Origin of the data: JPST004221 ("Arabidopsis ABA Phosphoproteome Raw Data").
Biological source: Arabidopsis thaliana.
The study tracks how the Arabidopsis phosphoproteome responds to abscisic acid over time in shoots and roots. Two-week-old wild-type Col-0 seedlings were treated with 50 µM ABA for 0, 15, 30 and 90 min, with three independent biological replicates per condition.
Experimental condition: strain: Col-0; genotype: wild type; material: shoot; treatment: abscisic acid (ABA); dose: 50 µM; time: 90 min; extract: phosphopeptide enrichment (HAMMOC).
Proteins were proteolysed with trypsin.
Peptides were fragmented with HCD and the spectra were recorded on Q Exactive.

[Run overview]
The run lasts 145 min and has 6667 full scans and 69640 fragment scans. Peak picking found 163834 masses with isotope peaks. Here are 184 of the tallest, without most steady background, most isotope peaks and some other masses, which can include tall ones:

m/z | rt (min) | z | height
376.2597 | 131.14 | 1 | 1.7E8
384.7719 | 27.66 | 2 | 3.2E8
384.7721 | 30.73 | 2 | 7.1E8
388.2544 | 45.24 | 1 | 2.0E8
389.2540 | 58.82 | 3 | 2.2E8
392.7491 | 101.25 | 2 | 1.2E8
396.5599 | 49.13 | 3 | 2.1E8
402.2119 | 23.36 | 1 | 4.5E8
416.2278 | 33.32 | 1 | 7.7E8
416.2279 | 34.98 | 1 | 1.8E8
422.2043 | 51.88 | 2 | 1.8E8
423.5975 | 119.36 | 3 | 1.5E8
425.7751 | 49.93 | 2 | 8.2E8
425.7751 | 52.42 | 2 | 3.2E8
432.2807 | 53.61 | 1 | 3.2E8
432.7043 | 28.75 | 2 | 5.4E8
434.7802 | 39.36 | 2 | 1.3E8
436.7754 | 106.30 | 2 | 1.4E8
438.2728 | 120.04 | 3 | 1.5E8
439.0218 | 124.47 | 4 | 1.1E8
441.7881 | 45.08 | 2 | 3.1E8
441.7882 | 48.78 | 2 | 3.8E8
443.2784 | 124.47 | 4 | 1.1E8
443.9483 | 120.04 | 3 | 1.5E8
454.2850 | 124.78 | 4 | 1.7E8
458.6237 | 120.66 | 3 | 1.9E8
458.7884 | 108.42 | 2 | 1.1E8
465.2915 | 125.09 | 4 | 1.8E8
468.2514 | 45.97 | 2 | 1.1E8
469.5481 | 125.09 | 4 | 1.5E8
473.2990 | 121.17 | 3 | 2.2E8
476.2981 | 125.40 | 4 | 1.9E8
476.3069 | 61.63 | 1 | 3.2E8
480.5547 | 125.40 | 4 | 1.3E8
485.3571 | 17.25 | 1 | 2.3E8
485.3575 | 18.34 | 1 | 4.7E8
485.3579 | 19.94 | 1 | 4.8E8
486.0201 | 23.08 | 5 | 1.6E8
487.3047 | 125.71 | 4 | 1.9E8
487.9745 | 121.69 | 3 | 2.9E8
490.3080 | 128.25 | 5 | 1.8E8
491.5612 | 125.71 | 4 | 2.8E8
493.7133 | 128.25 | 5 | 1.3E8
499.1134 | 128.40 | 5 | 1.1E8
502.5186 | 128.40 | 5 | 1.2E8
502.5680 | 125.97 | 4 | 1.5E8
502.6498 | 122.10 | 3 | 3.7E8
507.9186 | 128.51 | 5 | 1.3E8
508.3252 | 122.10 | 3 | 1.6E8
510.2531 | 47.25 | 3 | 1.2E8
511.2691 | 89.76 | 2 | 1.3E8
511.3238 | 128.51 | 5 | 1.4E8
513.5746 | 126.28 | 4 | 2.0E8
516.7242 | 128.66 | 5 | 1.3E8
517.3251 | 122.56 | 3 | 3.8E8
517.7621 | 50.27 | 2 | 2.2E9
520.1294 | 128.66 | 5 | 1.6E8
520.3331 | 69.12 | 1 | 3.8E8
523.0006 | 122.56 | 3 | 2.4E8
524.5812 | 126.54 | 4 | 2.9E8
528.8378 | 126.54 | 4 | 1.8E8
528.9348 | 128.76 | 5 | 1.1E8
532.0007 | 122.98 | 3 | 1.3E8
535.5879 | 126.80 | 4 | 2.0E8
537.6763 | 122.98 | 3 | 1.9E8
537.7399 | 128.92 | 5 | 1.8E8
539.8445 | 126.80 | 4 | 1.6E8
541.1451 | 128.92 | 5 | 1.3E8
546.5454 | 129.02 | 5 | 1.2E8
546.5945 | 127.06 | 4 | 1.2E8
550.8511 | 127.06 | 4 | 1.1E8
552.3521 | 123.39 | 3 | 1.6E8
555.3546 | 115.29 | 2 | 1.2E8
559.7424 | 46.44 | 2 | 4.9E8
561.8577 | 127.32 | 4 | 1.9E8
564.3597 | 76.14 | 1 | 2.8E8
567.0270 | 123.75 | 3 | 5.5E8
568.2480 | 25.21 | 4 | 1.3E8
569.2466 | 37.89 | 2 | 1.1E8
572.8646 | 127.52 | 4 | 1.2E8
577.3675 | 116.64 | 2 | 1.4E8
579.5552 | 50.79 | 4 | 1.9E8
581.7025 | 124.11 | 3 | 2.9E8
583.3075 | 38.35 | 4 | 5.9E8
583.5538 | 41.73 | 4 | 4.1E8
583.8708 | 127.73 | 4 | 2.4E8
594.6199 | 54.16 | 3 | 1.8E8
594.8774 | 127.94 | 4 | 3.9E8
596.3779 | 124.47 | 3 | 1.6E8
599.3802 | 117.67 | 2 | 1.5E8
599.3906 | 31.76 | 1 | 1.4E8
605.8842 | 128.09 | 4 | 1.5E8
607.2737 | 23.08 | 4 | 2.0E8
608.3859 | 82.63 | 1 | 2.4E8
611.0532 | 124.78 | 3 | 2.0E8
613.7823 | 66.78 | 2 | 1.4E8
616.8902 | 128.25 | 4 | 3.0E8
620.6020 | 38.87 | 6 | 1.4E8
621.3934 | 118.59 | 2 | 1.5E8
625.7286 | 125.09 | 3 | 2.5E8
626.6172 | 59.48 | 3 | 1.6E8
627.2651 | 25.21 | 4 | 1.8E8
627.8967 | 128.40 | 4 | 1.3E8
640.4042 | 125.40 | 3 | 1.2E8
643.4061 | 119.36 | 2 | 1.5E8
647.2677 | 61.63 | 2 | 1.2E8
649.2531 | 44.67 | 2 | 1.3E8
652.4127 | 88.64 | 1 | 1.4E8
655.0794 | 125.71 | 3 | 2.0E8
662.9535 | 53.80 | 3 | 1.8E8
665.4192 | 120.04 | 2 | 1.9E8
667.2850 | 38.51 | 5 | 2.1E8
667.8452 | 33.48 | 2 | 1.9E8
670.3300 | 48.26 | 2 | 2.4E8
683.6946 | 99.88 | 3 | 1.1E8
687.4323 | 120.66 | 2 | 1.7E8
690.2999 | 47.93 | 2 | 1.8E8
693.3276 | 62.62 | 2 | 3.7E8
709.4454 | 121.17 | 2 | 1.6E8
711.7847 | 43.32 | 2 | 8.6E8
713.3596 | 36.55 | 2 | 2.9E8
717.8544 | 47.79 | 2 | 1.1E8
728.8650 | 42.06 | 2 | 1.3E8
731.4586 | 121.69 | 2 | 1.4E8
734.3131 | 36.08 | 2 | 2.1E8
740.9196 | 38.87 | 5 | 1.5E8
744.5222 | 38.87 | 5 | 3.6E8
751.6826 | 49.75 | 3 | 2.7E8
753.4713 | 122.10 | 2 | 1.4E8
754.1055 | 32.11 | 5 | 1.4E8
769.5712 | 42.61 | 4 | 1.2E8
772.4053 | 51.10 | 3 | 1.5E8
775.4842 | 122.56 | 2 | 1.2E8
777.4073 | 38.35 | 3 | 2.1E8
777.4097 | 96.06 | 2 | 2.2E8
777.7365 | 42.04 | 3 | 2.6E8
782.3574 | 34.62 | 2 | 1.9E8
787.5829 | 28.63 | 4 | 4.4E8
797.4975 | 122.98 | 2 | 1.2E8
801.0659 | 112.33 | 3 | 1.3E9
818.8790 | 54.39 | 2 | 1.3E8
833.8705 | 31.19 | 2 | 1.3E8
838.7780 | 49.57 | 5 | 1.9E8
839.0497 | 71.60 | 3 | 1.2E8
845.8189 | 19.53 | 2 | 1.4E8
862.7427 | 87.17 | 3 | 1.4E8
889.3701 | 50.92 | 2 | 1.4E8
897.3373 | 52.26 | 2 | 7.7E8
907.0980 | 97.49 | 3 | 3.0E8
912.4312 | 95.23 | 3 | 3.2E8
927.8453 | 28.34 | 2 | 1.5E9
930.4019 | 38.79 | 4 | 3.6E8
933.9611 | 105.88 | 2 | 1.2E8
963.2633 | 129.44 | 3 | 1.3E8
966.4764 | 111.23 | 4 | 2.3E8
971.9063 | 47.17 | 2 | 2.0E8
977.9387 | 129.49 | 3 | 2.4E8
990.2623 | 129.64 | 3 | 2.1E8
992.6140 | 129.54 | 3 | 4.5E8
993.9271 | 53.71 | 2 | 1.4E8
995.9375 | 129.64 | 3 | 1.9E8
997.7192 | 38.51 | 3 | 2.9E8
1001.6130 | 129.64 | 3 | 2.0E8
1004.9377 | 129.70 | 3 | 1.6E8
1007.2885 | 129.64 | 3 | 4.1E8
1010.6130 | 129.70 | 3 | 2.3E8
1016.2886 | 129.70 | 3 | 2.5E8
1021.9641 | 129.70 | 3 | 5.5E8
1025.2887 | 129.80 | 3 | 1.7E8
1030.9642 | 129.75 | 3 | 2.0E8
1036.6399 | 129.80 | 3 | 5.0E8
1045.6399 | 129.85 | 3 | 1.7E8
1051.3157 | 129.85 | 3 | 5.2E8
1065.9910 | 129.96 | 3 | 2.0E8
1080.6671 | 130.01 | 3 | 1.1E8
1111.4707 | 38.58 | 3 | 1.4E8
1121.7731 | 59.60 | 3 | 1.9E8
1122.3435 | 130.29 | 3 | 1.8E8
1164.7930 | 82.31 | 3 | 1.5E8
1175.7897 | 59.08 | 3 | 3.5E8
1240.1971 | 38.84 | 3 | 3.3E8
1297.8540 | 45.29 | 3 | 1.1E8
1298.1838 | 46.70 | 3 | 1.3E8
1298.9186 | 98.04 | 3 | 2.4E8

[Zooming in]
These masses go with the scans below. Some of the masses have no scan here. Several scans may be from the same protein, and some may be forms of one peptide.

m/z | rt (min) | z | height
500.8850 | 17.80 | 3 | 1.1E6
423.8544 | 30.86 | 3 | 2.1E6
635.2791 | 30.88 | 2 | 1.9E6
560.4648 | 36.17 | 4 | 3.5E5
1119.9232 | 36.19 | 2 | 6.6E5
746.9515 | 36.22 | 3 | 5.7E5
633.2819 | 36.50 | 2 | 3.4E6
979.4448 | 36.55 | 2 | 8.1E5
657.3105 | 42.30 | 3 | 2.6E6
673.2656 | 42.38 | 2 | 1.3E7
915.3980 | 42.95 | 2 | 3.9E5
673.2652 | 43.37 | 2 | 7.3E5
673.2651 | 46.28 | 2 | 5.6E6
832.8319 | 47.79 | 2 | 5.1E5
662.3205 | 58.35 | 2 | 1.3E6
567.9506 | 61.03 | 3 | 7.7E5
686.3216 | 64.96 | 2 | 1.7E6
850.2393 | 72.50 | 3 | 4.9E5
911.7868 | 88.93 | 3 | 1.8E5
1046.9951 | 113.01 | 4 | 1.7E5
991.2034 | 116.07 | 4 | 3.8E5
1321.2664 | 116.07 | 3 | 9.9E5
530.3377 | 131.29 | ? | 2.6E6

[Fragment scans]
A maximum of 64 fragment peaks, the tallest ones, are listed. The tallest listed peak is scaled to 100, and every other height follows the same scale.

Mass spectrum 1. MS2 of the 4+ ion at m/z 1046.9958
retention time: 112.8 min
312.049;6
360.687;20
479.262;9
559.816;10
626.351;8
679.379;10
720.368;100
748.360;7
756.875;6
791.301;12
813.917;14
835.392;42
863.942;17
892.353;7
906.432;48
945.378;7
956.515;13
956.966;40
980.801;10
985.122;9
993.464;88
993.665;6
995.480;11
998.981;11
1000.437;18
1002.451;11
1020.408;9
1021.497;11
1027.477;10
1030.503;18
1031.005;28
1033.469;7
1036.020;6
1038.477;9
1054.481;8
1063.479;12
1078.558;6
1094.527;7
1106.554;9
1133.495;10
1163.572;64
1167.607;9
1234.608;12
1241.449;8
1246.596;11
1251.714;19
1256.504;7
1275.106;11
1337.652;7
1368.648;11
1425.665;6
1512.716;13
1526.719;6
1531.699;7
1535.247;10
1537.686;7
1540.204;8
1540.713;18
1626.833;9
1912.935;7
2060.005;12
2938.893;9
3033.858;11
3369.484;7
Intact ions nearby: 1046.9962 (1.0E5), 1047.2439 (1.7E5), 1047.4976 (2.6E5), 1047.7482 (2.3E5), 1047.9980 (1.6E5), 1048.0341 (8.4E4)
Ranking:
* VKYLGPFSGESPSYLTGEFPGDYGWDTAGLSADPETFAR (very likely)
Protein: Chlorophyll a-b binding protein 2, chloroplastic (LHCB1.1, P0CJ48) (or a close relative)
Interpreted peaks: y6 = 720.368 | y6^2 = 360.687 | y7 = 835.392 | y8 = 906.432 | y9 = 993.464 | y10 = 1106.554 | y11 = 1163.572 | y12 = 1234.608 | y20^2 = 1063.479 | b10 = 1078.558 | b14^2 = 756.875 | b16^2 = 863.942 | b18 = 1912.935 | b18^2 = 956.966 | b19 = 2060.005 | b19^2 = 1030.503 | b23^2 = 1246.596 | b24^2 = 1275.106 | b26^2 = 1425.665 | b29^2 = 1540.204 | y20-H2O^2 = 1054.481 | b14-NH3^2 = 748.360 | b19-H2O^2 = 1021.497 | b29-NH3^2 = 1531.699 | b19^2 M+1 = 1031.005 | b29^2 M+1 = 1540.713

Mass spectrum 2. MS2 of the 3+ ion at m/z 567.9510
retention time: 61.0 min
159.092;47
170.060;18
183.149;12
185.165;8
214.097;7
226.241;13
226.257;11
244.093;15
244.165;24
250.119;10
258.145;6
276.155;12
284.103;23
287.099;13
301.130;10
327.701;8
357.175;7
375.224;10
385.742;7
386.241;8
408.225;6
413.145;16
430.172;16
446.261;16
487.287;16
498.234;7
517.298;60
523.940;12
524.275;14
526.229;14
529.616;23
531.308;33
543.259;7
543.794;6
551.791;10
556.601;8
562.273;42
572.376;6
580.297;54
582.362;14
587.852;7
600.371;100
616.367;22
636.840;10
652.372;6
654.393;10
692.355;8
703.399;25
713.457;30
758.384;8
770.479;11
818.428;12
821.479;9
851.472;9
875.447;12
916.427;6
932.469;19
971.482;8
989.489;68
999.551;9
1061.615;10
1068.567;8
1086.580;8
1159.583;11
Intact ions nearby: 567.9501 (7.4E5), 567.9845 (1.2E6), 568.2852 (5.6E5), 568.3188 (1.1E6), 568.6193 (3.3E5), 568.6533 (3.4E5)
Ranking:
* WNEIPIQS(+79.97)PNAKPK (near certain)
Protein: hypothetical protein (At5g60710, A0A654GCZ3)
Interpreted peaks: y2 = 244.165 | y6 = 654.393 | y6^2 = 327.701 | y10 = 1159.583 | y10^2 = 580.297 | y11^2 = 636.840 | y13^2 = 758.384 | b2 = 301.130 | b3 = 430.172 | b4 = 543.259 | y8-H3PO4 = 851.472 | y10-H3PO4 = 1061.615 | y10-H3PO4^2 = 531.308 | y11-H3PO4^2 = 587.852 | y12-H3PO4^2 = 652.372 | y12-H2O^2 = 692.355 | b2-NH3 = 284.103 | b3-NH3 = 413.145 | b4-NH3 = 526.229 | precursor-NH3^3 = 562.273 | int(NEI) = 357.175 | imm W = 159.092
Further peaks fit a co-eluting peptide: KGVTTIIGGGDSVAAVEK/3 at m/z 567.98, with y2 = 276.155 | y3 = 375.224 | b4 = 386.241 | y4 = 446.261 | b5 = 487.287 | y5 = 517.298 | b6 = 600.371 | y6 = 616.367 | y7 = 703.399 | b7 = 713.457 | b8 = 770.479 | y8 = 818.428 | y9 = 875.447 | y10 = 932.469 | y11 = 989.489 | b11 = 999.551 | b12 = 1086.580

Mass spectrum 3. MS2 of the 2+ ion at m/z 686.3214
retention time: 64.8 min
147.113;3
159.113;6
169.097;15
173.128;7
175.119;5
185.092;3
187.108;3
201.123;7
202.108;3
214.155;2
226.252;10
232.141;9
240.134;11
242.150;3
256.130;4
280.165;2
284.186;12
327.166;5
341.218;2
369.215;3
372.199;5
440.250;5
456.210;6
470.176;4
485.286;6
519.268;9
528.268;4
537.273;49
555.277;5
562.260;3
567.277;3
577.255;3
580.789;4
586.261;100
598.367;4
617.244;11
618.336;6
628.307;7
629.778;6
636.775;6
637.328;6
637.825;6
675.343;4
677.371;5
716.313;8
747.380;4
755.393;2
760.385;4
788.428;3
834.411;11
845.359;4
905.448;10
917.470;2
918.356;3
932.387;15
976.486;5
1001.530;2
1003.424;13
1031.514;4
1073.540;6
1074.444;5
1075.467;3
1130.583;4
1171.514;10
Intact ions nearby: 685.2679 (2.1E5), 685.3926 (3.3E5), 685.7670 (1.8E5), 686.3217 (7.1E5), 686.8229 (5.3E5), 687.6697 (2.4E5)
Ranking:
* LSPAASEVFGT(+79.97)GR (near certain)
Protein: a variant or close relative of Chlorophyll a-b binding protein 2, chloroplastic (LHCB1.1, P0CJ48)
Interpreted peaks: y1 = 175.119 | y2 = 232.141 | y4 = 470.176 | y5 = 617.244 | y6 = 716.313 | y7 = 845.359 | y8 = 932.387 | y9 = 1003.424 | y11 = 1171.514 | y11^2 = 586.261 | y12^2 = 629.778 | b2 = 201.123 | b4 = 369.215 | b5 = 440.250 | b8 = 755.393 | y4-H3PO4 = 372.199 | y5-H3PO4 = 519.268 | y6-H3PO4 = 618.336 | y7-H3PO4 = 747.380 | y8-H3PO4 = 834.411 | y9-H3PO4 = 905.448 | y10-H3PO4 = 976.486 | y11-H3PO4 = 1073.540 | y11-H3PO4^2 = 537.273 | y11-H2O^2 = 577.255 | y12-H3PO4^2 = 580.789 | b3-H2O = 280.165 | a2 = 173.128 | a4 = 341.218 | precursor-H3PO4^2 = 637.328 | int(PA) = 169.097 | int(SP) = 185.092 | int(PAA) = 240.134 | int(SPA) = 256.130 | int(SPAA) = 327.166 | int(PAASE) = 456.210 | int(PAASEV) = 555.277 | precursor-H3PO4^2 M+1 = 637.825

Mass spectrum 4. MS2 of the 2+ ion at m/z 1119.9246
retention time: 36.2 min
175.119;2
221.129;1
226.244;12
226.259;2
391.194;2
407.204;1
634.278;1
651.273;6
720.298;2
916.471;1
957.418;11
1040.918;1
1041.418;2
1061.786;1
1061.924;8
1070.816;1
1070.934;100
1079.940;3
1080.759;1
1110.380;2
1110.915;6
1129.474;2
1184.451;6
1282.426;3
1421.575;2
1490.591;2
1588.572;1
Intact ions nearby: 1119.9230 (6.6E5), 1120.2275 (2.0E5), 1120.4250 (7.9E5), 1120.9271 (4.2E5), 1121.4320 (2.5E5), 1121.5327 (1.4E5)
Ranking:
* SYREDS(+79.97)YEGDHWNESER (near certain)
Protein: SUPPRESSOR OF ABI3-5 (SUA, F4JCU0)
Interpreted peaks: y1 = 175.119 | y3 = 391.194 | y5 = 634.278 | y7 = 957.418 | y9 = 1129.474 | y11 = 1421.575 | y12 = 1588.572 | b3 = 407.204 | b5 = 651.273 | b8 = 1110.380 | b10 = 1282.426 | y12-H3PO4 = 1490.591 | b6-H3PO4 = 720.298 | b10-H3PO4 = 1184.451 | precursor-H3PO4^2 = 1070.934 | precursor-H2O^2 = 1110.915

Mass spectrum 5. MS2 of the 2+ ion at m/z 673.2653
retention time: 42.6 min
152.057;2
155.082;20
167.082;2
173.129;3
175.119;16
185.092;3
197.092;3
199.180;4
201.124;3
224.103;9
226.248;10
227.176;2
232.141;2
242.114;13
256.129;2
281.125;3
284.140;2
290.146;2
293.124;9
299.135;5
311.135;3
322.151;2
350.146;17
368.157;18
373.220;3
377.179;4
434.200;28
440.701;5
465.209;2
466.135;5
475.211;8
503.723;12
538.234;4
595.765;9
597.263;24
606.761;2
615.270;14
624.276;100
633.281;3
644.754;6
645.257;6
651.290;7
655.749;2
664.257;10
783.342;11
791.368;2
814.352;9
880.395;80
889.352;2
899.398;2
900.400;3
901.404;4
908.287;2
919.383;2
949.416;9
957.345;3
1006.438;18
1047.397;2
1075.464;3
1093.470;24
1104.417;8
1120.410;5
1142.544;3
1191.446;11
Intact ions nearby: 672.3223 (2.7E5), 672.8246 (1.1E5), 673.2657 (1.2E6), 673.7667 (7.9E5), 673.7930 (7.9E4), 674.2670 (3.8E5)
Ranking:
* GPSGS(+79.97)PWYGSDR (near certain)
Protein: Chlorophyll a-b binding protein 2, chloroplastic (LHCB1.1, P0CJ48) (or a close relative)
Interpreted peaks: y1 = 175.119 | y2 = 290.146 | y3 = 377.179 | y4 = 434.200 | y5 = 597.263 | y6 = 783.342 | y7 = 880.395 | y7^2 = 440.701 | y8 = 1047.397 | y9 = 1104.417 | y10 = 1191.446 | y11^2 = 644.754 | b2 = 155.082 | b3 = 242.114 | b4 = 299.135 | b5 = 466.135 | y8-H3PO4 = 949.416 | y8-H3PO4^2 = 475.211 | y9-H3PO4 = 1006.438 | y9-H3PO4^2 = 503.723 | y10-H3PO4 = 1093.470 | y11-H3PO4^2 = 595.765 | b3-H2O = 224.103 | b4-H2O = 281.125 | b5-H3PO4 = 368.157 | b6-H3PO4 = 465.209 | b7-H3PO4 = 651.290 | b8-H3PO4 = 814.352 | precursor-H3PO4^2 = 624.276 | precursor-H2O^2 = 664.257 | int(PS-H2O) = 167.082 | int(PS) = 185.092 | int(PW) = 284.140 | y11^2 M+1 = 645.257

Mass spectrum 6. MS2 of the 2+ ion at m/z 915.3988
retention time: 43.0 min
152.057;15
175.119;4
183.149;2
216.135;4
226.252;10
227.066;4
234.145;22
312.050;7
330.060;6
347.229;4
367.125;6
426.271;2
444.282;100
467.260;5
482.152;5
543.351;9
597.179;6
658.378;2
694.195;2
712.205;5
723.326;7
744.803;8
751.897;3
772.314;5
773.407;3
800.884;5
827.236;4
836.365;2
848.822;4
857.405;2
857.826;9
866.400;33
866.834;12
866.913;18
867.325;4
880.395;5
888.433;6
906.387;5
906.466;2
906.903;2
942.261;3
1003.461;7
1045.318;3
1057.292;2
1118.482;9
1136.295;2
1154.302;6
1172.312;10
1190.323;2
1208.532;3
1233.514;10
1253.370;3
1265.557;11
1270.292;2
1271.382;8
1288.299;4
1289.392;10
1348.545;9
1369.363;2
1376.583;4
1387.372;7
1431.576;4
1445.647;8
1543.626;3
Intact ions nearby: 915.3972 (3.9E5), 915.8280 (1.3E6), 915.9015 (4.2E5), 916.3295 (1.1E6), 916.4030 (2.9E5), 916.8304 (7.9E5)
Ranking:
* ASKPT(+79.97)GPSGSPWYGSDR (very likely)
Protein: a variant or close relative of Chlorophyll a-b binding protein 2, chloroplastic (LHCB1.1, P0CJ48)
Interpreted peaks: y1 = 175.119 | y7 = 880.395 | y11 = 1208.532 | y12 = 1265.557 | y14 = 1543.626 | y14^2 = 772.314 | y15^2 = 836.365 | b12 = 1233.514 | y14-H3PO4 = 1445.647 | y14-H3PO4^2 = 723.326 | b5-H3PO4 = 467.260 | precursor-H3PO4^2 = 866.400 | precursor-H2O^2 = 906.387

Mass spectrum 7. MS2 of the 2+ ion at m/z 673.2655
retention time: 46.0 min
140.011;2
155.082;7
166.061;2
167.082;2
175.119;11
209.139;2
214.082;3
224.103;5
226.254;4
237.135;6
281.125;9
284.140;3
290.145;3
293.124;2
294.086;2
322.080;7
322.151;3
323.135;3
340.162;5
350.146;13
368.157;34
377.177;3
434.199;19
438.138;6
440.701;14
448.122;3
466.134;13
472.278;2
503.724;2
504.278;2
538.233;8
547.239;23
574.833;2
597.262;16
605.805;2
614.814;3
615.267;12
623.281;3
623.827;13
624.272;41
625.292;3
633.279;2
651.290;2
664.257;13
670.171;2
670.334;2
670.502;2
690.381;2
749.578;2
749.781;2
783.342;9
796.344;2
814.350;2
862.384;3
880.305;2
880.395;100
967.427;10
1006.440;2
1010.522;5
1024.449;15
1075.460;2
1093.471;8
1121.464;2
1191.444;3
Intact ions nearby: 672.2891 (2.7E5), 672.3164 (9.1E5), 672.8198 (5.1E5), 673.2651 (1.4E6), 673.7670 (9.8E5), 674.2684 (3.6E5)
Same precursor as scan 5, but 3 min later. A modification may sit on another residue here, which would move the fragments between the two sites. Shared peaks include scan 5's y2, y3, y4, y5, y6, y7, y7^2 and y10.
Ranking:
* GPS(+79.97)GSPWYGSDR (near certain)
Protein: Chlorophyll a-b binding protein 2, chloroplastic (LHCB1.1, P0CJ48) (or a close relative)
Interpreted peaks: y1 = 175.119 | y2 = 290.145 | y3 = 377.177 | y4 = 434.199 | y5 = 597.262 | y6 = 783.342 | y7 = 880.395 | y7^2 = 440.701 | y8 = 967.427 | y9 = 1024.449 | y10 = 1191.444 | b2 = 155.082 | b3 = 322.080 | b5 = 466.134 | y7-H2O = 862.384 | y9-H2O = 1006.440 | y9-H2O^2 = 503.724 | y10-H3PO4 = 1093.471 | y10-H3PO4^2 = 547.239 | b3-H3PO4 = 224.103 | b4-H3PO4 = 281.125 | b5-H3PO4 = 368.157 | b5-H2O = 448.122 | b7-H3PO4 = 651.290 | b8-H3PO4 = 814.350 | a3 = 294.086 | a5 = 438.138 | precursor-H3PO4^2 = 624.272 | precursor-H2O^2 = 664.257 | int(PW) = 284.140

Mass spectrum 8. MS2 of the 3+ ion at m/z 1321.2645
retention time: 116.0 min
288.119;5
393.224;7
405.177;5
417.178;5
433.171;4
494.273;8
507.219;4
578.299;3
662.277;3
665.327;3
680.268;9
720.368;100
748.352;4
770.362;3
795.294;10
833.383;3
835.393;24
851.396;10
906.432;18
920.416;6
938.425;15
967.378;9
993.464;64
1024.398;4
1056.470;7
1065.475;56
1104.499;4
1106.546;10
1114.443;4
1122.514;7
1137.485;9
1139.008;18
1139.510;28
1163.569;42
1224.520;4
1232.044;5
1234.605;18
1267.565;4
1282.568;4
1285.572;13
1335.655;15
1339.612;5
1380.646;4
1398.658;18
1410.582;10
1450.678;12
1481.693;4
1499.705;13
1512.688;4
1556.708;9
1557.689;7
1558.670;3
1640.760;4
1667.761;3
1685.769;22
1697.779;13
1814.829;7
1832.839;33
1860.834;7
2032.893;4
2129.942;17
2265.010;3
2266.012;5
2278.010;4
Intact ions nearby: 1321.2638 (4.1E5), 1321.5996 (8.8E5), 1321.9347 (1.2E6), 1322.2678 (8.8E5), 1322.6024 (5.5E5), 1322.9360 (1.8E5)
Compared with scan 1, the neutral mass is about 223.18 Da lighter. The peaks in common include scan 1's y6, y7, y8, y9, y10, y11 and y12.
Ranking:
* YLGPFSGESPSYLTGEFPGDYGW(+3.99)DTAGLSADPETFAR (very likely)
Protein: Chlorophyll a-b binding protein 2, chloroplastic (LHCB1.1, P0CJ48) (or a close relative)
Interpreted peaks: y3 = 393.224 | y4 = 494.273 | y6 = 720.368 | y7 = 835.393 | y8 = 906.432 | y9 = 993.464 | y10 = 1106.546 | y11 = 1163.569 | y12 = 1234.605 | y13 = 1335.655 | y14 = 1450.678 | y15 = 1640.760 | y16 = 1697.779 | y17 = 1860.834 | y19 = 2032.893 | y20 = 2129.942 | y20^2 = 1065.475 | y21^2 = 1139.008 | y23^2 = 1232.044 | y24^2 = 1282.568 | y28^2 = 1512.688 | b5 = 578.299 | b6 = 665.327 | b8 = 851.396 | b9 = 938.425 | b11 = 1122.514 | b12 = 1285.572 | b13 = 1398.658 | b14 = 1499.705 | b16 = 1685.769 | b17 = 1832.839 | b21 = 2265.010 | y20-H2O^2 = 1056.470 | b8-H2O = 833.383 | b9-H2O = 920.416 | b11-H2O = 1104.499 | b12-H2O = 1267.565 | b13-H2O = 1380.646 | b14-H2O = 1481.693 | b16-H2O = 1667.761 | int(TGE) = 288.119 | int(FPGD) = 417.178 | int(PGDY) = 433.171 | int(PGDYGW(+3.99)) = 680.268 | y21^2 M+1 = 1139.510 | b21 M+1 = 2266.012

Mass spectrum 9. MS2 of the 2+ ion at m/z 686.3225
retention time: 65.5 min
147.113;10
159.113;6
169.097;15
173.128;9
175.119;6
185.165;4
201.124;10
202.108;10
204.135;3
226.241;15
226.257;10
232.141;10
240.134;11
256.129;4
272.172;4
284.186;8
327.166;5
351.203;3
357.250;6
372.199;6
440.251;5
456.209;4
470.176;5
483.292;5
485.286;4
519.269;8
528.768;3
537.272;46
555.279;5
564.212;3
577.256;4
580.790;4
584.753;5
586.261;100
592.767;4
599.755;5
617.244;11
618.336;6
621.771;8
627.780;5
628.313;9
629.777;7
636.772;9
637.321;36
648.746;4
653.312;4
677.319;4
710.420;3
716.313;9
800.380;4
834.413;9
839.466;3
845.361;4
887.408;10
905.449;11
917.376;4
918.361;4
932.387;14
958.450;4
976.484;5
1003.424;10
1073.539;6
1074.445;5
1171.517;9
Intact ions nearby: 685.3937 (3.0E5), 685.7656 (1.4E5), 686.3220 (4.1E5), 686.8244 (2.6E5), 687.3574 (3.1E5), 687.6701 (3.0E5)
The same precursor as scan 3. Shared peaks include scan 3's y5, y6, y7, y8, y9, y11, y11^2 and y12^2.
Ranking:
* LSPAASEVFGT(+79.97)GR (near certain)
Protein: a variant or close relative of Chlorophyll a-b binding protein 2, chloroplastic (LHCB1.1, P0CJ48)
Interpreted peaks: y1 = 175.119 | y2 = 232.141 | y4 = 470.176 | y5 = 617.244 | y6 = 716.313 | y7 = 845.361 | y8 = 932.387 | y9 = 1003.424 | y11 = 1171.517 | y11^2 = 586.261 | y12^2 = 629.777 | b2 = 201.124 | b5 = 440.251 | y4-H3PO4 = 372.199 | y5-H3PO4 = 519.269 | y6-H3PO4 = 618.336 | y8-H3PO4 = 834.413 | y9-H3PO4 = 905.449 | y10-H3PO4 = 976.484 | y11-H3PO4 = 1073.539 | y11-H3PO4^2 = 537.272 | y11-H2O^2 = 577.256 | y12-H3PO4^2 = 580.790 | b4-H2O = 351.203 | a2 = 173.128 | precursor-H2O^2 = 677.319 | int(PA) = 169.097 | int(PAA) = 240.134 | int(SPA) = 256.129 | int(SPAA) = 327.166 | int(PAASE) = 456.209 | int(PAASEV) = 555.279

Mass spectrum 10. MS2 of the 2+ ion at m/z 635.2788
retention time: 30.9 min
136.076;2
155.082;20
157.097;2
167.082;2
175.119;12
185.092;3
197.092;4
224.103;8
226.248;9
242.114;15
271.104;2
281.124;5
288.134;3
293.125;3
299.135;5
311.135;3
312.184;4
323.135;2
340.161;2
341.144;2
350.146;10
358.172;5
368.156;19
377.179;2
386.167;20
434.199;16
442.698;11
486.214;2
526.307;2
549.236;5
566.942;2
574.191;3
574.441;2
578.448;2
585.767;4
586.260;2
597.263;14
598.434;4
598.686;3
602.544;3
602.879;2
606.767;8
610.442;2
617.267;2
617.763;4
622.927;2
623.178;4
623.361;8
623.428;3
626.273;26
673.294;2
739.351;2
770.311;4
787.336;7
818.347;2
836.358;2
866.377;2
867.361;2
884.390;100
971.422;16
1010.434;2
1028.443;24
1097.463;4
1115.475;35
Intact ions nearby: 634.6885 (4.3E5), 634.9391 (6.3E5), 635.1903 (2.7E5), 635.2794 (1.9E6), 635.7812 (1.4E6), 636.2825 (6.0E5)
Compared with scan 5, this peptide measures about 75.97 Da lighter. Recurring here: scan 5's b2, b3, b4, y1, y3, y4 and y5. Moved by the same mass, divided by the ion's charge: that scan's y8 to 971.422, y9 to 1028.443, y10 to 1115.475, y11^2 to 606.767.
Ranking:
* GPSGSPW(+3.99)YGSDR (very likely)
Protein: Chlorophyll a-b binding protein 2, chloroplastic (LHCB1.1, P0CJ48) (or a close relative)
Interpreted peaks: y1 = 175.119 | y3 = 377.179 | y4 = 434.199 | y5 = 597.263 | y6 = 787.336 | y7 = 884.390 | y7^2 = 442.698 | y8 = 971.422 | y8^2 = 486.214 | y9 = 1028.443 | y10 = 1115.475 | y11^2 = 606.767 | b2 = 155.082 | b3 = 242.114 | b4 = 299.135 | b5 = 386.167 | b7 = 673.294 | b8 = 836.358 | y6-NH3 = 770.311 | y7-H2O = 866.377 | y7-NH3 = 867.361 | y9-H2O = 1010.434 | y10-H2O = 1097.463 | y10-H2O^2 = 549.236 | b3-H2O = 224.103 | b4-H2O = 281.124 | b5-H2O = 368.156 | b8-H2O = 818.347 | a5 = 358.172 | precursor-H2O^2 = 626.273 | int(PS-CO) = 157.097 | int(PS-H2O) = 167.082 | int(PS) = 185.092 | int(PW(+3.99)) = 288.134 | imm Y = 136.076

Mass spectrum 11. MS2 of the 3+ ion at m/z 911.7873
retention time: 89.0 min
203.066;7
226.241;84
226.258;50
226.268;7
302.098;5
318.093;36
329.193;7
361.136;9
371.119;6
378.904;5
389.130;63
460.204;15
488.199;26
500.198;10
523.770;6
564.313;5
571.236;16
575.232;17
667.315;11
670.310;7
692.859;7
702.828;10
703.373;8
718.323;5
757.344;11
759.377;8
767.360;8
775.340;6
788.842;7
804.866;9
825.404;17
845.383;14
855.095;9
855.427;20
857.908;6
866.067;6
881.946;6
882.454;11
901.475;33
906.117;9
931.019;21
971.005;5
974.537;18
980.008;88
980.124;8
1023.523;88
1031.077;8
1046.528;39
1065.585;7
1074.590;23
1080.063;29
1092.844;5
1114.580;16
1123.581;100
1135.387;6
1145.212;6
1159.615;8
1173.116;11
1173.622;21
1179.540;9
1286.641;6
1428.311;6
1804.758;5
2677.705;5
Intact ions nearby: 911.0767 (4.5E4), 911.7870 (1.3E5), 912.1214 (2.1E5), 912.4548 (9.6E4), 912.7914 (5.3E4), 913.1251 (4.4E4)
Ranking:
* SDDAVSLSPVIVQRPST(+79.97)PTPSSSGLR (toss-up)
* SDDAVSLSPVIVQRPS(+79.97)TPTPSSSGLR (long shot)
The fragments leave the site open.
Protein: hypothetical protein (At5g60710, A0A654GCZ3)
Interpreted peaks under the best match: y7 = 703.373 | y9 = 901.475 | y15^2 = 825.404 | y16^2 = 881.946 | y18^2 = 980.008 | y19^2 = 1023.523 | y20^2 = 1080.063 | y21^2 = 1123.581 | y22^2 = 1173.116 | b2 = 203.066 | b3 = 318.093 | b4 = 389.130 | b5 = 488.199 | b6 = 575.232 | b8 = 775.340 | y14-NH3^2 = 767.360 | y18-H3PO4^2 = 931.019 | y18-H2O^2 = 971.005 | y19-H3PO4^2 = 974.537 | y20-H3PO4^2 = 1031.077 | y21-H3PO4^2 = 1074.590 | y21-H2O^2 = 1114.580 | b4-H2O = 371.119 | b7-H2O = 670.310 | b8-H2O = 757.344 | a4 = 361.136 | a5 = 460.204 | precursor-NH3^3 = 906.117 | int(DDA) = 302.098 | y16^2 M+1 = 882.454 | y22^2 M+1 = 1173.622

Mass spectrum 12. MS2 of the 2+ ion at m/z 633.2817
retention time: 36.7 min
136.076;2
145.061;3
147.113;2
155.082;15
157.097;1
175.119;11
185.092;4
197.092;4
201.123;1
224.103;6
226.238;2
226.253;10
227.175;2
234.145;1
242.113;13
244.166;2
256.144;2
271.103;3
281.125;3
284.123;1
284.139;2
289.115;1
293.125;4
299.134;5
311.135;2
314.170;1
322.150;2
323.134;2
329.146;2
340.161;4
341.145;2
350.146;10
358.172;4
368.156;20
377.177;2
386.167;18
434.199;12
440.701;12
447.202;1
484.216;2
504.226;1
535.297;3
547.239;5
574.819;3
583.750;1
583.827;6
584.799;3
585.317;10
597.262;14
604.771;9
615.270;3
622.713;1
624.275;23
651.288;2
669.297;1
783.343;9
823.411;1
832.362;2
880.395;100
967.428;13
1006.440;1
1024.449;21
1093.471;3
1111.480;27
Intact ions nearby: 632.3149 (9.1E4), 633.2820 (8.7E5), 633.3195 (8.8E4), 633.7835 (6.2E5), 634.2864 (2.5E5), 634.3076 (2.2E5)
Compared with scan 10, the neutral mass is about 3.99 Da lighter. The peaks in common include that scan's b2, b3, b4, b5, y1, y3, y4 and y5. Moved by the same mass, divided by the ion's charge: scan 10's b7 to 669.297, b8 to 832.362, y6 to 783.343, y7 to 880.395, y7^2 to 440.701.
Ranking:
* GPSGSPWYGSDR (near certain)
Protein: Chlorophyll a-b binding protein 2, chloroplastic (LHCB1.1, P0CJ48) (or a close relative)
Interpreted peaks: y1 = 175.119 | y3 = 377.177 | y4 = 434.199 | y5 = 597.262 | y6 = 783.343 | y7 = 880.395 | y7^2 = 440.701 | y8 = 967.428 | y8^2 = 484.216 | y9 = 1024.449 | y10 = 1111.480 | y11^2 = 604.771 | b2 = 155.082 | b3 = 242.113 | b4 = 299.134 | b5 = 386.167 | b7 = 669.297 | b8 = 832.362 | y9-H2O = 1006.440 | y10-H2O = 1093.471 | y10-H2O^2 = 547.239 | b3-H2O = 224.103 | b4-H2O = 281.125 | b5-H2O = 368.156 | b7-H2O = 651.288 | a5 = 358.172 | precursor-H2O^2 = 624.275 | int(SG) = 145.061 | int(PS-CO) = 157.097 | int(PS) = 185.092 | int(PW-CO) = 256.144 | int(PW) = 284.139 | int(PSGS) = 329.146 | int(PWY) = 447.202 | int(PWYG) = 504.226 | imm Y = 136.076

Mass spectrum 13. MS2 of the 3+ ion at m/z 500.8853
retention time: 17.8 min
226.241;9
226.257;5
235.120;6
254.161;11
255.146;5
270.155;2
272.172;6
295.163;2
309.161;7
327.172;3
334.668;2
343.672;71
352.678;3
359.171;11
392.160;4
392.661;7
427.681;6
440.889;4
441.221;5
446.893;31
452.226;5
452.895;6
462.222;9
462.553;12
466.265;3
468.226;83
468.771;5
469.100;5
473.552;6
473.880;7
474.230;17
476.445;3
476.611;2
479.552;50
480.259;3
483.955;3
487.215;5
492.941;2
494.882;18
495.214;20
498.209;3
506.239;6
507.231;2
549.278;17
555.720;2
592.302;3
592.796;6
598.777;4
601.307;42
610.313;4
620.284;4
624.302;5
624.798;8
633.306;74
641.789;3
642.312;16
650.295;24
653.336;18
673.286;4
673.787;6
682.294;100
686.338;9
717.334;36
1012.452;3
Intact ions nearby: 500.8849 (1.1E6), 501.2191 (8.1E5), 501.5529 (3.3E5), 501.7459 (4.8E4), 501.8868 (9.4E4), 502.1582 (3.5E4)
Ranking:
* HPRPES(+79.97)PNSM(+15.99)PR (near certain)
Protein: Protein tesmin/TSO1-like CXC 6 (TCX6, Q9SL70)
Interpreted peaks: y2 = 272.172 | y4 = 506.239 | y5 = 620.284 | y6 = 717.334 | y6^2 = 359.171 | y9^2 = 555.720 | y11^2 = 682.294 | b2 = 235.120 | b5^2 = 309.161 | b6^2 = 392.661 | b8^2 = 498.209 | y2-H2O = 254.161 | y2-NH3 = 255.146 | y6-CH4SO = 653.336 | y6-CH4SO^2 = 327.172 | y9-H3PO4 = 1012.452 | y11-H3PO4^2 = 633.306 | y11-CH4SO^2 = 650.295 | y11-H2O^2 = 673.286 | y11-NH3^2 = 673.787 | b6-H3PO4 = 686.338 | b6-H3PO4^2 = 343.672 | precursor-H3PO4^3 = 468.226 | precursor-CH4SO^3 = 479.552 | precursor-H2O^3 = 494.882 | precursor-NH3^3 = 495.214 | int(PRPE) = 480.259

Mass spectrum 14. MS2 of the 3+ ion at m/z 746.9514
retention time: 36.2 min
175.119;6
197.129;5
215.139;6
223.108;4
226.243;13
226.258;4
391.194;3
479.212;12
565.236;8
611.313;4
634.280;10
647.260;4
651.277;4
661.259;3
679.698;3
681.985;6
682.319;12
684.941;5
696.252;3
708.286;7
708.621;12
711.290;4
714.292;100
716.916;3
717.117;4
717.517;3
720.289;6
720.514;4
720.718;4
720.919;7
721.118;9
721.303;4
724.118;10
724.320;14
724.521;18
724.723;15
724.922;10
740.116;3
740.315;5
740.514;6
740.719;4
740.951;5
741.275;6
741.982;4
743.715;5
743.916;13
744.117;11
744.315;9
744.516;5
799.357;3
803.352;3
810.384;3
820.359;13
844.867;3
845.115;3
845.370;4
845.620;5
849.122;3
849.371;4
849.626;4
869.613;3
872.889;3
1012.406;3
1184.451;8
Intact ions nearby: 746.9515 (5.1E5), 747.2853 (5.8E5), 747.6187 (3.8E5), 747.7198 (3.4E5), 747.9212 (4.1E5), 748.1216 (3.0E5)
The same neutral mass as scan 4, in a different charge state and at about the same time. Recurring here: that scan's b5, y1, y3 and y5.
Ranking:
* SYREDS(+79.97)YEGDHWNESER (very likely)
* S(+79.97)YREDSYEGDHWNESER (long shot)
The fragments leave the site open.
Protein: SUPPRESSOR OF ABI3-5 (SUA, F4JCU0)
Interpreted peaks under the best match: y1 = 175.119 | y3 = 391.194 | y5 = 634.280 | y6 = 820.359 | y7^2 = 479.212 | y9^2 = 565.236 | y11^2 = 711.290 | b5 = 651.277 | b6-H3PO4 = 720.289 | b8-H3PO4 = 1012.406 | b10-H3PO4 = 1184.451 | b11-H3PO4^2 = 661.259 | a2 = 223.108 | precursor-H3PO4^3 = 714.292 | precursor-H2O^3 = 740.951 | precursor-NH3^3 = 741.275

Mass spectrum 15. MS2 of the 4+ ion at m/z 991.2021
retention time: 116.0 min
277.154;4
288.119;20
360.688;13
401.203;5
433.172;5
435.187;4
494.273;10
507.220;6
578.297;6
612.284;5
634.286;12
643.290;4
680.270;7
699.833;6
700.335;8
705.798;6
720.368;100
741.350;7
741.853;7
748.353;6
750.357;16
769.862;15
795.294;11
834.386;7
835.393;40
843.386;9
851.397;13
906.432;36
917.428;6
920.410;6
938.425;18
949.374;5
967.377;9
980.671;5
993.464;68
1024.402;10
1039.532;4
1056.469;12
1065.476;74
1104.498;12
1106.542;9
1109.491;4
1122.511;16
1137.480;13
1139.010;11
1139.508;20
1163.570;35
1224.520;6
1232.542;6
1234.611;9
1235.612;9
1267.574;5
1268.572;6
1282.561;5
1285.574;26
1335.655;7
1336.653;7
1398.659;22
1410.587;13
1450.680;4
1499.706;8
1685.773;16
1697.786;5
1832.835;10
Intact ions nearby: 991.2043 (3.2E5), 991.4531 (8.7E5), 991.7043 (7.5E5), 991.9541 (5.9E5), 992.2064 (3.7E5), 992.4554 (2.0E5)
Same neutral mass as scan 8, in a different charge state and at about the same time. The peaks in common include scan 8's y11, y12, y13, y14, y16, y20^2, y21^2 and y24^2.
Ranking:
* YLGPFSGESPSYLTGEFPGDYGW(+3.99)DTAGLSADPETFAR (very likely)
Protein: Chlorophyll a-b binding protein 2, chloroplastic (LHCB1.1, P0CJ48) (or a close relative)
Interpreted peaks: y4 = 494.273 | y6 = 720.368 | y6^2 = 360.688 | y7 = 835.393 | y8 = 906.432 | y9 = 993.464 | y10 = 1106.542 | y11 = 1163.570 | y12 = 1234.611 | y13 = 1335.655 | y14 = 1450.680 | y16 = 1697.786 | y20^2 = 1065.476 | y21^2 = 1139.010 | y24^2 = 1282.561 | b2 = 277.154 | b5 = 578.297 | b8 = 851.397 | b9 = 938.425 | b11 = 1122.511 | b12 = 1285.574 | b13 = 1398.659 | b14 = 1499.706 | b16 = 1685.773 | b17 = 1832.835 | y20-H2O^2 = 1056.469 | b9-H2O = 920.410 | b11-H2O = 1104.498 | b12-H2O = 1267.574 | int(TGE) = 288.119 | int(LTGE) = 401.203 | int(PGDY) = 433.172 | int(SPSY) = 435.187 | int(PGDYGW(+3.99)) = 680.270 | y21^2 M+1 = 1139.508 | y12 M+1 = 1235.612 | b12-H2O M+1 = 1268.572 | y13 M+1 = 1336.653

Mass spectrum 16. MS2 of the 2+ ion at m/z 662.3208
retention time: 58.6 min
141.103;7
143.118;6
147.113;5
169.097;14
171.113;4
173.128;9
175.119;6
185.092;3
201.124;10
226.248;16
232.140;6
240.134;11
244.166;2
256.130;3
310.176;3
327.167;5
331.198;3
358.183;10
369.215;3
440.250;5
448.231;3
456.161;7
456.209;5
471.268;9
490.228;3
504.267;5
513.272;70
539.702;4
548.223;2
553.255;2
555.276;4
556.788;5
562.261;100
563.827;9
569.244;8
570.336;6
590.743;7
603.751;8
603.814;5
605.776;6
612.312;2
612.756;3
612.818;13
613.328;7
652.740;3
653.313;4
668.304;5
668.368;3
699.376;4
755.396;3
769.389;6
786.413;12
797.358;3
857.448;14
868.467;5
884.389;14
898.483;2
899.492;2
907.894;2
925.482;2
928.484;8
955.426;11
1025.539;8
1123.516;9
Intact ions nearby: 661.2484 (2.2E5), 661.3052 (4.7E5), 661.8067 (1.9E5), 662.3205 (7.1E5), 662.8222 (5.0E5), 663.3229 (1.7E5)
Ranking:
* LSPAASEVLGS(+79.97)GR (near certain)
Protein: Chlorophyll a-b binding protein 2, chloroplastic (LHCB1.1, P0CJ48) (or a close relative)
Interpreted peaks: y1 = 175.119 | y2 = 232.140 | y4 = 456.161 | y5 = 569.244 | y7 = 797.358 | y8 = 884.389 | y9 = 955.426 | y11 = 1123.516 | y11^2 = 562.261 | y12^2 = 605.776 | b2 = 201.124 | b4 = 369.215 | b5 = 440.250 | b8 = 755.396 | b9 = 868.467 | y4-H3PO4 = 358.183 | y5-H3PO4 = 471.268 | y6-H3PO4 = 570.336 | y7-H3PO4 = 699.376 | y8-H3PO4 = 786.413 | y9-H3PO4 = 857.448 | y10-H3PO4 = 928.484 | y11-H3PO4 = 1025.539 | y11-H3PO4^2 = 513.272 | y11-H2O^2 = 553.255 | y12-H3PO4^2 = 556.788 | a2 = 173.128 | precursor-H3PO4^2 = 613.328 | precursor-H2O^2 = 653.313 | int(PA-CO) = 141.103 | int(LG-CO) = 143.118 | int(PA) = 169.097 | int(LG) = 171.113 | int(SP) = 185.092 | int(PAA) = 240.134 | int(SPA) = 256.130 | int(SPAA) = 327.167 | int(PAASE) = 456.209 | int(PAASEV) = 555.276

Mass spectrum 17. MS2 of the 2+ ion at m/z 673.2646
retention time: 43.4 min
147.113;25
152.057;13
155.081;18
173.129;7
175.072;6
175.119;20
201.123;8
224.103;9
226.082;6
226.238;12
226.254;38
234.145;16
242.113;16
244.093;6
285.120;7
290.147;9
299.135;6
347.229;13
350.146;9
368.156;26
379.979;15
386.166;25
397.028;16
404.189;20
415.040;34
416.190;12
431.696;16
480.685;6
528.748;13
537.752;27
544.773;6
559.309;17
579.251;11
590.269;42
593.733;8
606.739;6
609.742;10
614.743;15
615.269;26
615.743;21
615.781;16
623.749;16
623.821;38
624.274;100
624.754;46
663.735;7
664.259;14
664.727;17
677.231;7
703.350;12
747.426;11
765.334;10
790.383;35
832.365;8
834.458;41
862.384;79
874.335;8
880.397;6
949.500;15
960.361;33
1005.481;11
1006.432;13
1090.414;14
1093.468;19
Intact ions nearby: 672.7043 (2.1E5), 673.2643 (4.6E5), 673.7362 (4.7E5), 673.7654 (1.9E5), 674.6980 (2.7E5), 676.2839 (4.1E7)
The same precursor as scan 5. A modification may sit on another residue here, which would move the fragments between the two sites. Shared peaks include scan 5's b2, b3, b4, y1 and y2.
Ranking:
* GPSGSPWYGS(+79.97)DR (near certain)
Protein: Chlorophyll a-b binding protein 2, chloroplastic (LHCB1.1, P0CJ48) (or a close relative)
Interpreted peaks: y1 = 175.119 | y2 = 290.147 | y5 = 677.231 | y7 = 960.361 | y7^2 = 480.685 | b2 = 155.081 | b3 = 242.113 | b4 = 299.135 | b5 = 386.166 | b8 = 832.365 | y4-H3PO4 = 416.190 | y5-H3PO4 = 579.251 | y6-H3PO4 = 765.334 | y7-H3PO4 = 862.384 | y7-H3PO4^2 = 431.696 | y9-H3PO4 = 1006.432 | y10-H3PO4 = 1093.468 | b3-H2O = 224.103 | b5-H2O = 368.156 | precursor-H3PO4^2 = 624.274 | precursor-H2O^2 = 664.259

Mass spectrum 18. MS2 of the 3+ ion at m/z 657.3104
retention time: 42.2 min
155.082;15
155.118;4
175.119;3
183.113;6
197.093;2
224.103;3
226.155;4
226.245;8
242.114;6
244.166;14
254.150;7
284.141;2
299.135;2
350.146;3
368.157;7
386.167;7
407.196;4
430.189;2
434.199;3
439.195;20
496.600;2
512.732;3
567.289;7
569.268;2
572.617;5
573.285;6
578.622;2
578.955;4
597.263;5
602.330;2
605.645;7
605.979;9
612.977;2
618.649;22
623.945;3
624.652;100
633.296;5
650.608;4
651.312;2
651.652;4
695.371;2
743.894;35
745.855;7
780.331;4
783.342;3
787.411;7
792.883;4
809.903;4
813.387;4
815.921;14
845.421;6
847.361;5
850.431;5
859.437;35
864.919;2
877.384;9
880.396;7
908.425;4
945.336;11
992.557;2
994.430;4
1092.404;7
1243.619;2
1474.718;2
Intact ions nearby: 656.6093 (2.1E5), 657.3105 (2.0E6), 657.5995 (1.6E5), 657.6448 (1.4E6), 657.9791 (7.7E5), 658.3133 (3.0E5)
Compared with scan 7, this peptide measures about 624.39 Da heavier. The peaks in common include scan 7's y1, y4, y5, y6 and y7.
Ranking:
* T(+79.97)VAKPKGPSGSPWYGSDR (near certain)
Protein: Chlorophyll a-b binding protein 2, chloroplastic (LHCB1.1, P0CJ48) (or a close relative)
Interpreted peaks: y1 = 175.119 | y4 = 434.199 | y5 = 597.263 | y5^2 = 299.135 | y6 = 783.342 | y7 = 880.396 | y9^2 = 512.732 | y14^2 = 745.855 | y15^2 = 809.903 | y16^2 = 845.421 | b8 = 859.437 | b2-H3PO4 = 183.113 | b3-H3PO4 = 254.150 | b11-H3PO4 = 992.557 | precursor-H3PO4^3 = 624.652 | precursor-H2O^3 = 651.312 | int(GPS-H2O) = 224.103 | int(GPS) = 242.114 | precursor-H2O^3 M+1 = 651.652

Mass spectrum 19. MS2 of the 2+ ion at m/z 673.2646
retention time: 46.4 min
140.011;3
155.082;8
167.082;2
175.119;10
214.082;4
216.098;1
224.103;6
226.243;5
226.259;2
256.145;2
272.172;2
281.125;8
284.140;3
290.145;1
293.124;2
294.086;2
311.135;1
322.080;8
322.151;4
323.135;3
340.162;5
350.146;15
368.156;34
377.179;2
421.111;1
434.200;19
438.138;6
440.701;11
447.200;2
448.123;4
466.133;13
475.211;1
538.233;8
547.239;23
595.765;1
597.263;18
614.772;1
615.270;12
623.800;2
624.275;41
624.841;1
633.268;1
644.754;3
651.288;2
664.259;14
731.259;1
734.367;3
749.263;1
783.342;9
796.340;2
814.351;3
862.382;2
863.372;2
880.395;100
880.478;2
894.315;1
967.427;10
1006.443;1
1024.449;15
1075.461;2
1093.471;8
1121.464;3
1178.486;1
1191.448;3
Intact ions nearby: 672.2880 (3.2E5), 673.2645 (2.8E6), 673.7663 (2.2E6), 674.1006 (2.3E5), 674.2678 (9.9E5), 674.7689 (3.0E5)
The same precursor as scan 17, but 3 min later. A modification may sit on another residue here, which would move the fragments between the two sites. Shared peaks include scan 17's b2, y1 and y2.
Ranking:
* GPS(+79.97)GSPWYGSDR (near certain)
Protein: Chlorophyll a-b binding protein 2, chloroplastic (LHCB1.1, P0CJ48) (or a close relative)
Interpreted peaks: y1 = 175.119 | y2 = 290.145 | y3 = 377.179 | y4 = 434.200 | y5 = 597.263 | y6 = 783.342 | y7 = 880.395 | y7^2 = 440.701 | y8 = 967.427 | y9 = 1024.449 | y10 = 1191.448 | y11^2 = 644.754 | b2 = 155.082 | b3 = 322.080 | b5 = 466.133 | b7 = 749.263 | y7-H2O = 862.382 | y7-NH3 = 863.372 | y8-H2O^2 = 475.211 | y9-H2O = 1006.443 | y10-H3PO4 = 1093.471 | y10-H3PO4^2 = 547.239 | y11-H3PO4^2 = 595.765 | b3-H3PO4 = 224.103 | b4-H3PO4 = 281.125 | b5-H3PO4 = 368.156 | b5-H2O = 448.123 | b7-H3PO4 = 651.288 | b7-H2O = 731.259 | b8-H3PO4 = 814.351 | b8-H2O = 894.315 | a3 = 294.086 | a5 = 438.138 | precursor-H3PO4^2 = 624.275 | precursor-H2O^2 = 664.259 | int(PW-CO) = 256.145 | int(PW) = 284.140 | int(PWY) = 447.200

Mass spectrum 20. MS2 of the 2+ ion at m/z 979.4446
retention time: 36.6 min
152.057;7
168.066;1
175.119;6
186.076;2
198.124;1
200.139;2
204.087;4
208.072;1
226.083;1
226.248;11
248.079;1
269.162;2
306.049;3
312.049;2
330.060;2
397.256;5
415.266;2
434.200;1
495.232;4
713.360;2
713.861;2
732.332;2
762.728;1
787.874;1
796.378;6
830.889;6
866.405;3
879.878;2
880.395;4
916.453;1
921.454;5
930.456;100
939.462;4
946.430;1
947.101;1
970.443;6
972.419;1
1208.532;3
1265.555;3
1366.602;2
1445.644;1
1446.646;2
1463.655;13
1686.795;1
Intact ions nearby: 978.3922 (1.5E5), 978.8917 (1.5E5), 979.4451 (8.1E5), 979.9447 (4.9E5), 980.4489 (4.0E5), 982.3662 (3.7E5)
Relative to scan 6, this peptide measures about 128.09 Da heavier. Recurring here: scan 6's y1, y7, y11 and y12.
Ranking:
* KAS(+79.97)KPTGPSGSPWYGSDR (near certain)
Protein: a variant or close relative of Chlorophyll a-b binding protein 2, chloroplastic (LHCB1.1, P0CJ48)
Interpreted peaks: y1 = 175.119 | y4 = 434.200 | y7 = 880.395 | y11 = 1208.532 | y12 = 1265.555 | y13 = 1366.602 | y14 = 1463.655 | y14^2 = 732.332 | y15^2 = 796.378 | y16^2 = 879.878 | b2 = 200.139 | b4 = 495.232 | y14-H2O = 1445.644 | y16-H3PO4^2 = 830.889 | y17-H3PO4^2 = 866.405 | b3-H3PO4 = 269.162 | b4-H3PO4 = 397.256 | b14-H3PO4^2 = 713.861 | precursor-H3PO4^2 = 930.456 | precursor-H2O^2 = 970.443 | y14-H2O M+1 = 1446.646

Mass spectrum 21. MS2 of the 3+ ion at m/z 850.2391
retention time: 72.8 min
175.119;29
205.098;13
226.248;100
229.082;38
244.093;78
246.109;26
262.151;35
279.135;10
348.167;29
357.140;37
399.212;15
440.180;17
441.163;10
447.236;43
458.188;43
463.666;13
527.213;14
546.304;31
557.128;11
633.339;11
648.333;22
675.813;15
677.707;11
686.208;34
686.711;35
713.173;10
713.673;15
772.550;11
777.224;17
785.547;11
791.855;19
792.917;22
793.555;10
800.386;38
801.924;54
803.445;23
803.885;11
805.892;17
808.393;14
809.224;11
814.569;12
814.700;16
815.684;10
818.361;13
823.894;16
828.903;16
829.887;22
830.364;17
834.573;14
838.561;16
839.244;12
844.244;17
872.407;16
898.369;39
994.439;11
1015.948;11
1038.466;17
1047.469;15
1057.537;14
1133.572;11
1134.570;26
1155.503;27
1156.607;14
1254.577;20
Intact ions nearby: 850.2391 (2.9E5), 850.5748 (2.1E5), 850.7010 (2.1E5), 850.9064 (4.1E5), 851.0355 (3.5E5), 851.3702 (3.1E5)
Ranking: no peptide assigned

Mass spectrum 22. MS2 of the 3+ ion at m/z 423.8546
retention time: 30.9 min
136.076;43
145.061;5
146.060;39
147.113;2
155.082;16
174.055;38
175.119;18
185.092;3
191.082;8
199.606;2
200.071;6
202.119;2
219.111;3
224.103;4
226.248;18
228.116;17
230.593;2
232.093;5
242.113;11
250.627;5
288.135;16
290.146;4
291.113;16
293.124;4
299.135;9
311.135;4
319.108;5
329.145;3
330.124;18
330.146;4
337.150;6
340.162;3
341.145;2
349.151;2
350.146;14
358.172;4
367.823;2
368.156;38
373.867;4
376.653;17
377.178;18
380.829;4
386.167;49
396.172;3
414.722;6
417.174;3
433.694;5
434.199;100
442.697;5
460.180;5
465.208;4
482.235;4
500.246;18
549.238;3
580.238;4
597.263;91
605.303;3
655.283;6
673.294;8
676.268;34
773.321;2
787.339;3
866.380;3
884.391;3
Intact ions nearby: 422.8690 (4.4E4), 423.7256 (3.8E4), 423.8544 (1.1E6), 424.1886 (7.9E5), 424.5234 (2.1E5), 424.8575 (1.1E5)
Same neutral mass as scan 10, at another charge and at about the same time. Recurring here: scan 10's b7, y1, y3, y4, y5, y6, y7 and y7^2.
Ranking:
* GPSGSPW(+3.99)YGSDR (very likely)
Protein: Chlorophyll a-b binding protein 2, chloroplastic (LHCB1.1, P0CJ48) (or a close relative)
Interpreted peaks: y1 = 175.119 | y2 = 290.146 | y3 = 377.178 | y4 = 434.199 | y5 = 597.263 | y6 = 787.339 | y7 = 884.391 | y7^2 = 442.697 | b2 = 155.082 | b3 = 242.113 | b4 = 299.135 | b5 = 386.167 | b7 = 673.294 | y4-NH3 = 417.174 | y5-NH3 = 580.238 | y7-H2O = 866.380 | y7-H2O^2 = 433.694 | y10-H2O^2 = 549.238 | b3-H2O = 224.103 | b5-H2O = 368.156 | b6-H2O = 465.208 | b7-H2O = 655.283 | a5 = 358.172 | int(SG) = 145.061 | int(PS) = 185.092 | int(SGS) = 232.093 | int(PW(+3.99)) = 288.135 | int(PSGS) = 329.145 | imm Y = 136.076

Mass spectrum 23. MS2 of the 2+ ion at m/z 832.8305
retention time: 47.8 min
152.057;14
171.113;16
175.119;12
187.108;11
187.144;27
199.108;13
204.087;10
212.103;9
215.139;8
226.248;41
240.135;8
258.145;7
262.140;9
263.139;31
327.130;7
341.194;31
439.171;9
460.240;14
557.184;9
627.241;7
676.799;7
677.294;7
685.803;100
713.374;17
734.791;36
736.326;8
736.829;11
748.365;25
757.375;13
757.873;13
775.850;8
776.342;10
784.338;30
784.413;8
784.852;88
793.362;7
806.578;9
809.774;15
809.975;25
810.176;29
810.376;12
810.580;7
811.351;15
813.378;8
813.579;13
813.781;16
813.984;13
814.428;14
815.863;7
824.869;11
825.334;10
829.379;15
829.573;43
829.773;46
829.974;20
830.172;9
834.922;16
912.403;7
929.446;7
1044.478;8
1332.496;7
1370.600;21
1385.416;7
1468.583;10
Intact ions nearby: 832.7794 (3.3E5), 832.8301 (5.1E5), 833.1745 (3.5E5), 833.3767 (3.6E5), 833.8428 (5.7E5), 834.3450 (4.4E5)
Ranking:
* VSFSDNEMQS(+79.97)PSEK (toss-up)
Protein: Filament-like plant protein 3 (FPP3, Q9MA92), if the peptide is right
Interpreted peaks: y4 = 460.240 | y5 = 627.241 | b2 = 187.108 | y2-H2O = 258.145

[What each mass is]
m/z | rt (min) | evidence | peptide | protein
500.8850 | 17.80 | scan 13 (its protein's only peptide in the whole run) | HPRPES(+79.97)PNSM(+15.99)PR | TCX6 (rests on one peptide)
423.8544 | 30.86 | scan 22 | GPSGSPW(+3.99)YGSDR | LHCB1.1 (or a close relative)
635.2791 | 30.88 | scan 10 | GPSGSPW(+3.99)YGSDR | LHCB1.1 (or a close relative)
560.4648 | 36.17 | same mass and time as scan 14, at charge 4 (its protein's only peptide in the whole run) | SYREDS(+79.97)YEGDHWNESER (site uncertain) | SUA (rests on one peptide)
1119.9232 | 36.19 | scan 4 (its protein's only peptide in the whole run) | SYREDS(+79.97)YEGDHWNESER | SUA (rests on one peptide)
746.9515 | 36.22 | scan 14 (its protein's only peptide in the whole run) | SYREDS(+79.97)YEGDHWNESER (site uncertain) | SUA (rests on one peptide)
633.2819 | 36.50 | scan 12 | GPSGSPWYGSDR | LHCB1.1 (or a close relative)
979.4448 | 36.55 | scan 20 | KAS(+79.97)KPTGPSGSPWYGSDR | a variant or close relative of LHCB1.1
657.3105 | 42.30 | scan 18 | T(+79.97)VAKPKGPSGSPWYGSDR | LHCB1.1 (or a close relative)
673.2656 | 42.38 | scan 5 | GPSGS(+79.97)PWYGSDR | LHCB1.1 (or a close relative)
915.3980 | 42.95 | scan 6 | ASKPT(+79.97)GPSGSPWYGSDR | a variant or close relative of LHCB1.1
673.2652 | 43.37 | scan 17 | GPSGSPWYGS(+79.97)DR | LHCB1.1 (or a close relative)
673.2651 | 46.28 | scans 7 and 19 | GPS(+79.97)GSPWYGSDR | LHCB1.1 (or a close relative)
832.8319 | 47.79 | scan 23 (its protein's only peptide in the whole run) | VSFSDNEMQS(+79.97)PSEK (uncertain) | FPP3, if the peptide is right (rests on one peptide)
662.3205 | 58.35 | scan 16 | LSPAASEVLGS(+79.97)GR | LHCB1.1 (or a close relative)
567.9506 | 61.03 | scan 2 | WNEIPIQS(+79.97)PNAKPK | hypothetical protein (A0A654GCZ3)
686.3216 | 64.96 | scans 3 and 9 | LSPAASEVFGT(+79.97)GR | a variant or close relative of LHCB1.1
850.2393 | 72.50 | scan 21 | not assigned | -
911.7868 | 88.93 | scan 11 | SDDAVSLSPVIVQRPST(+79.97)PTPSSSGLR (site uncertain) | hypothetical protein (A0A654GCZ3)
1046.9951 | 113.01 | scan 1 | VKYLGPFSGESPSYLTGEFPGDYGWDTAGLSADPETFAR | LHCB1.1 (or a close relative)
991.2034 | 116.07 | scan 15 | YLGPFSGESPSYLTGEFPGDYGW(+3.99)DTAGLSADPETFAR | LHCB1.1 (or a close relative)
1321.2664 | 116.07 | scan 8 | YLGPFSGESPSYLTGEFPGDYGW(+3.99)DTAGLSADPETFAR | LHCB1.1 (or a close relative)
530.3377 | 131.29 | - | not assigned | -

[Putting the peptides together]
- Scans 1, 3, 5, 6, 7, 8, 9, 10, 12, 15, 16, 17, 18, 19, 20 and 22: 8 peptides of Chlorophyll a-b binding protein 2, chloroplastic (LHCB1.1, P0CJ48) or of its close relatives.
- Scans 2 and 11: 2 peptides of hypothetical protein (At5g60710, A0A654GCZ3). These scans cover residues 33-58 and 119-132 of its 704 residues.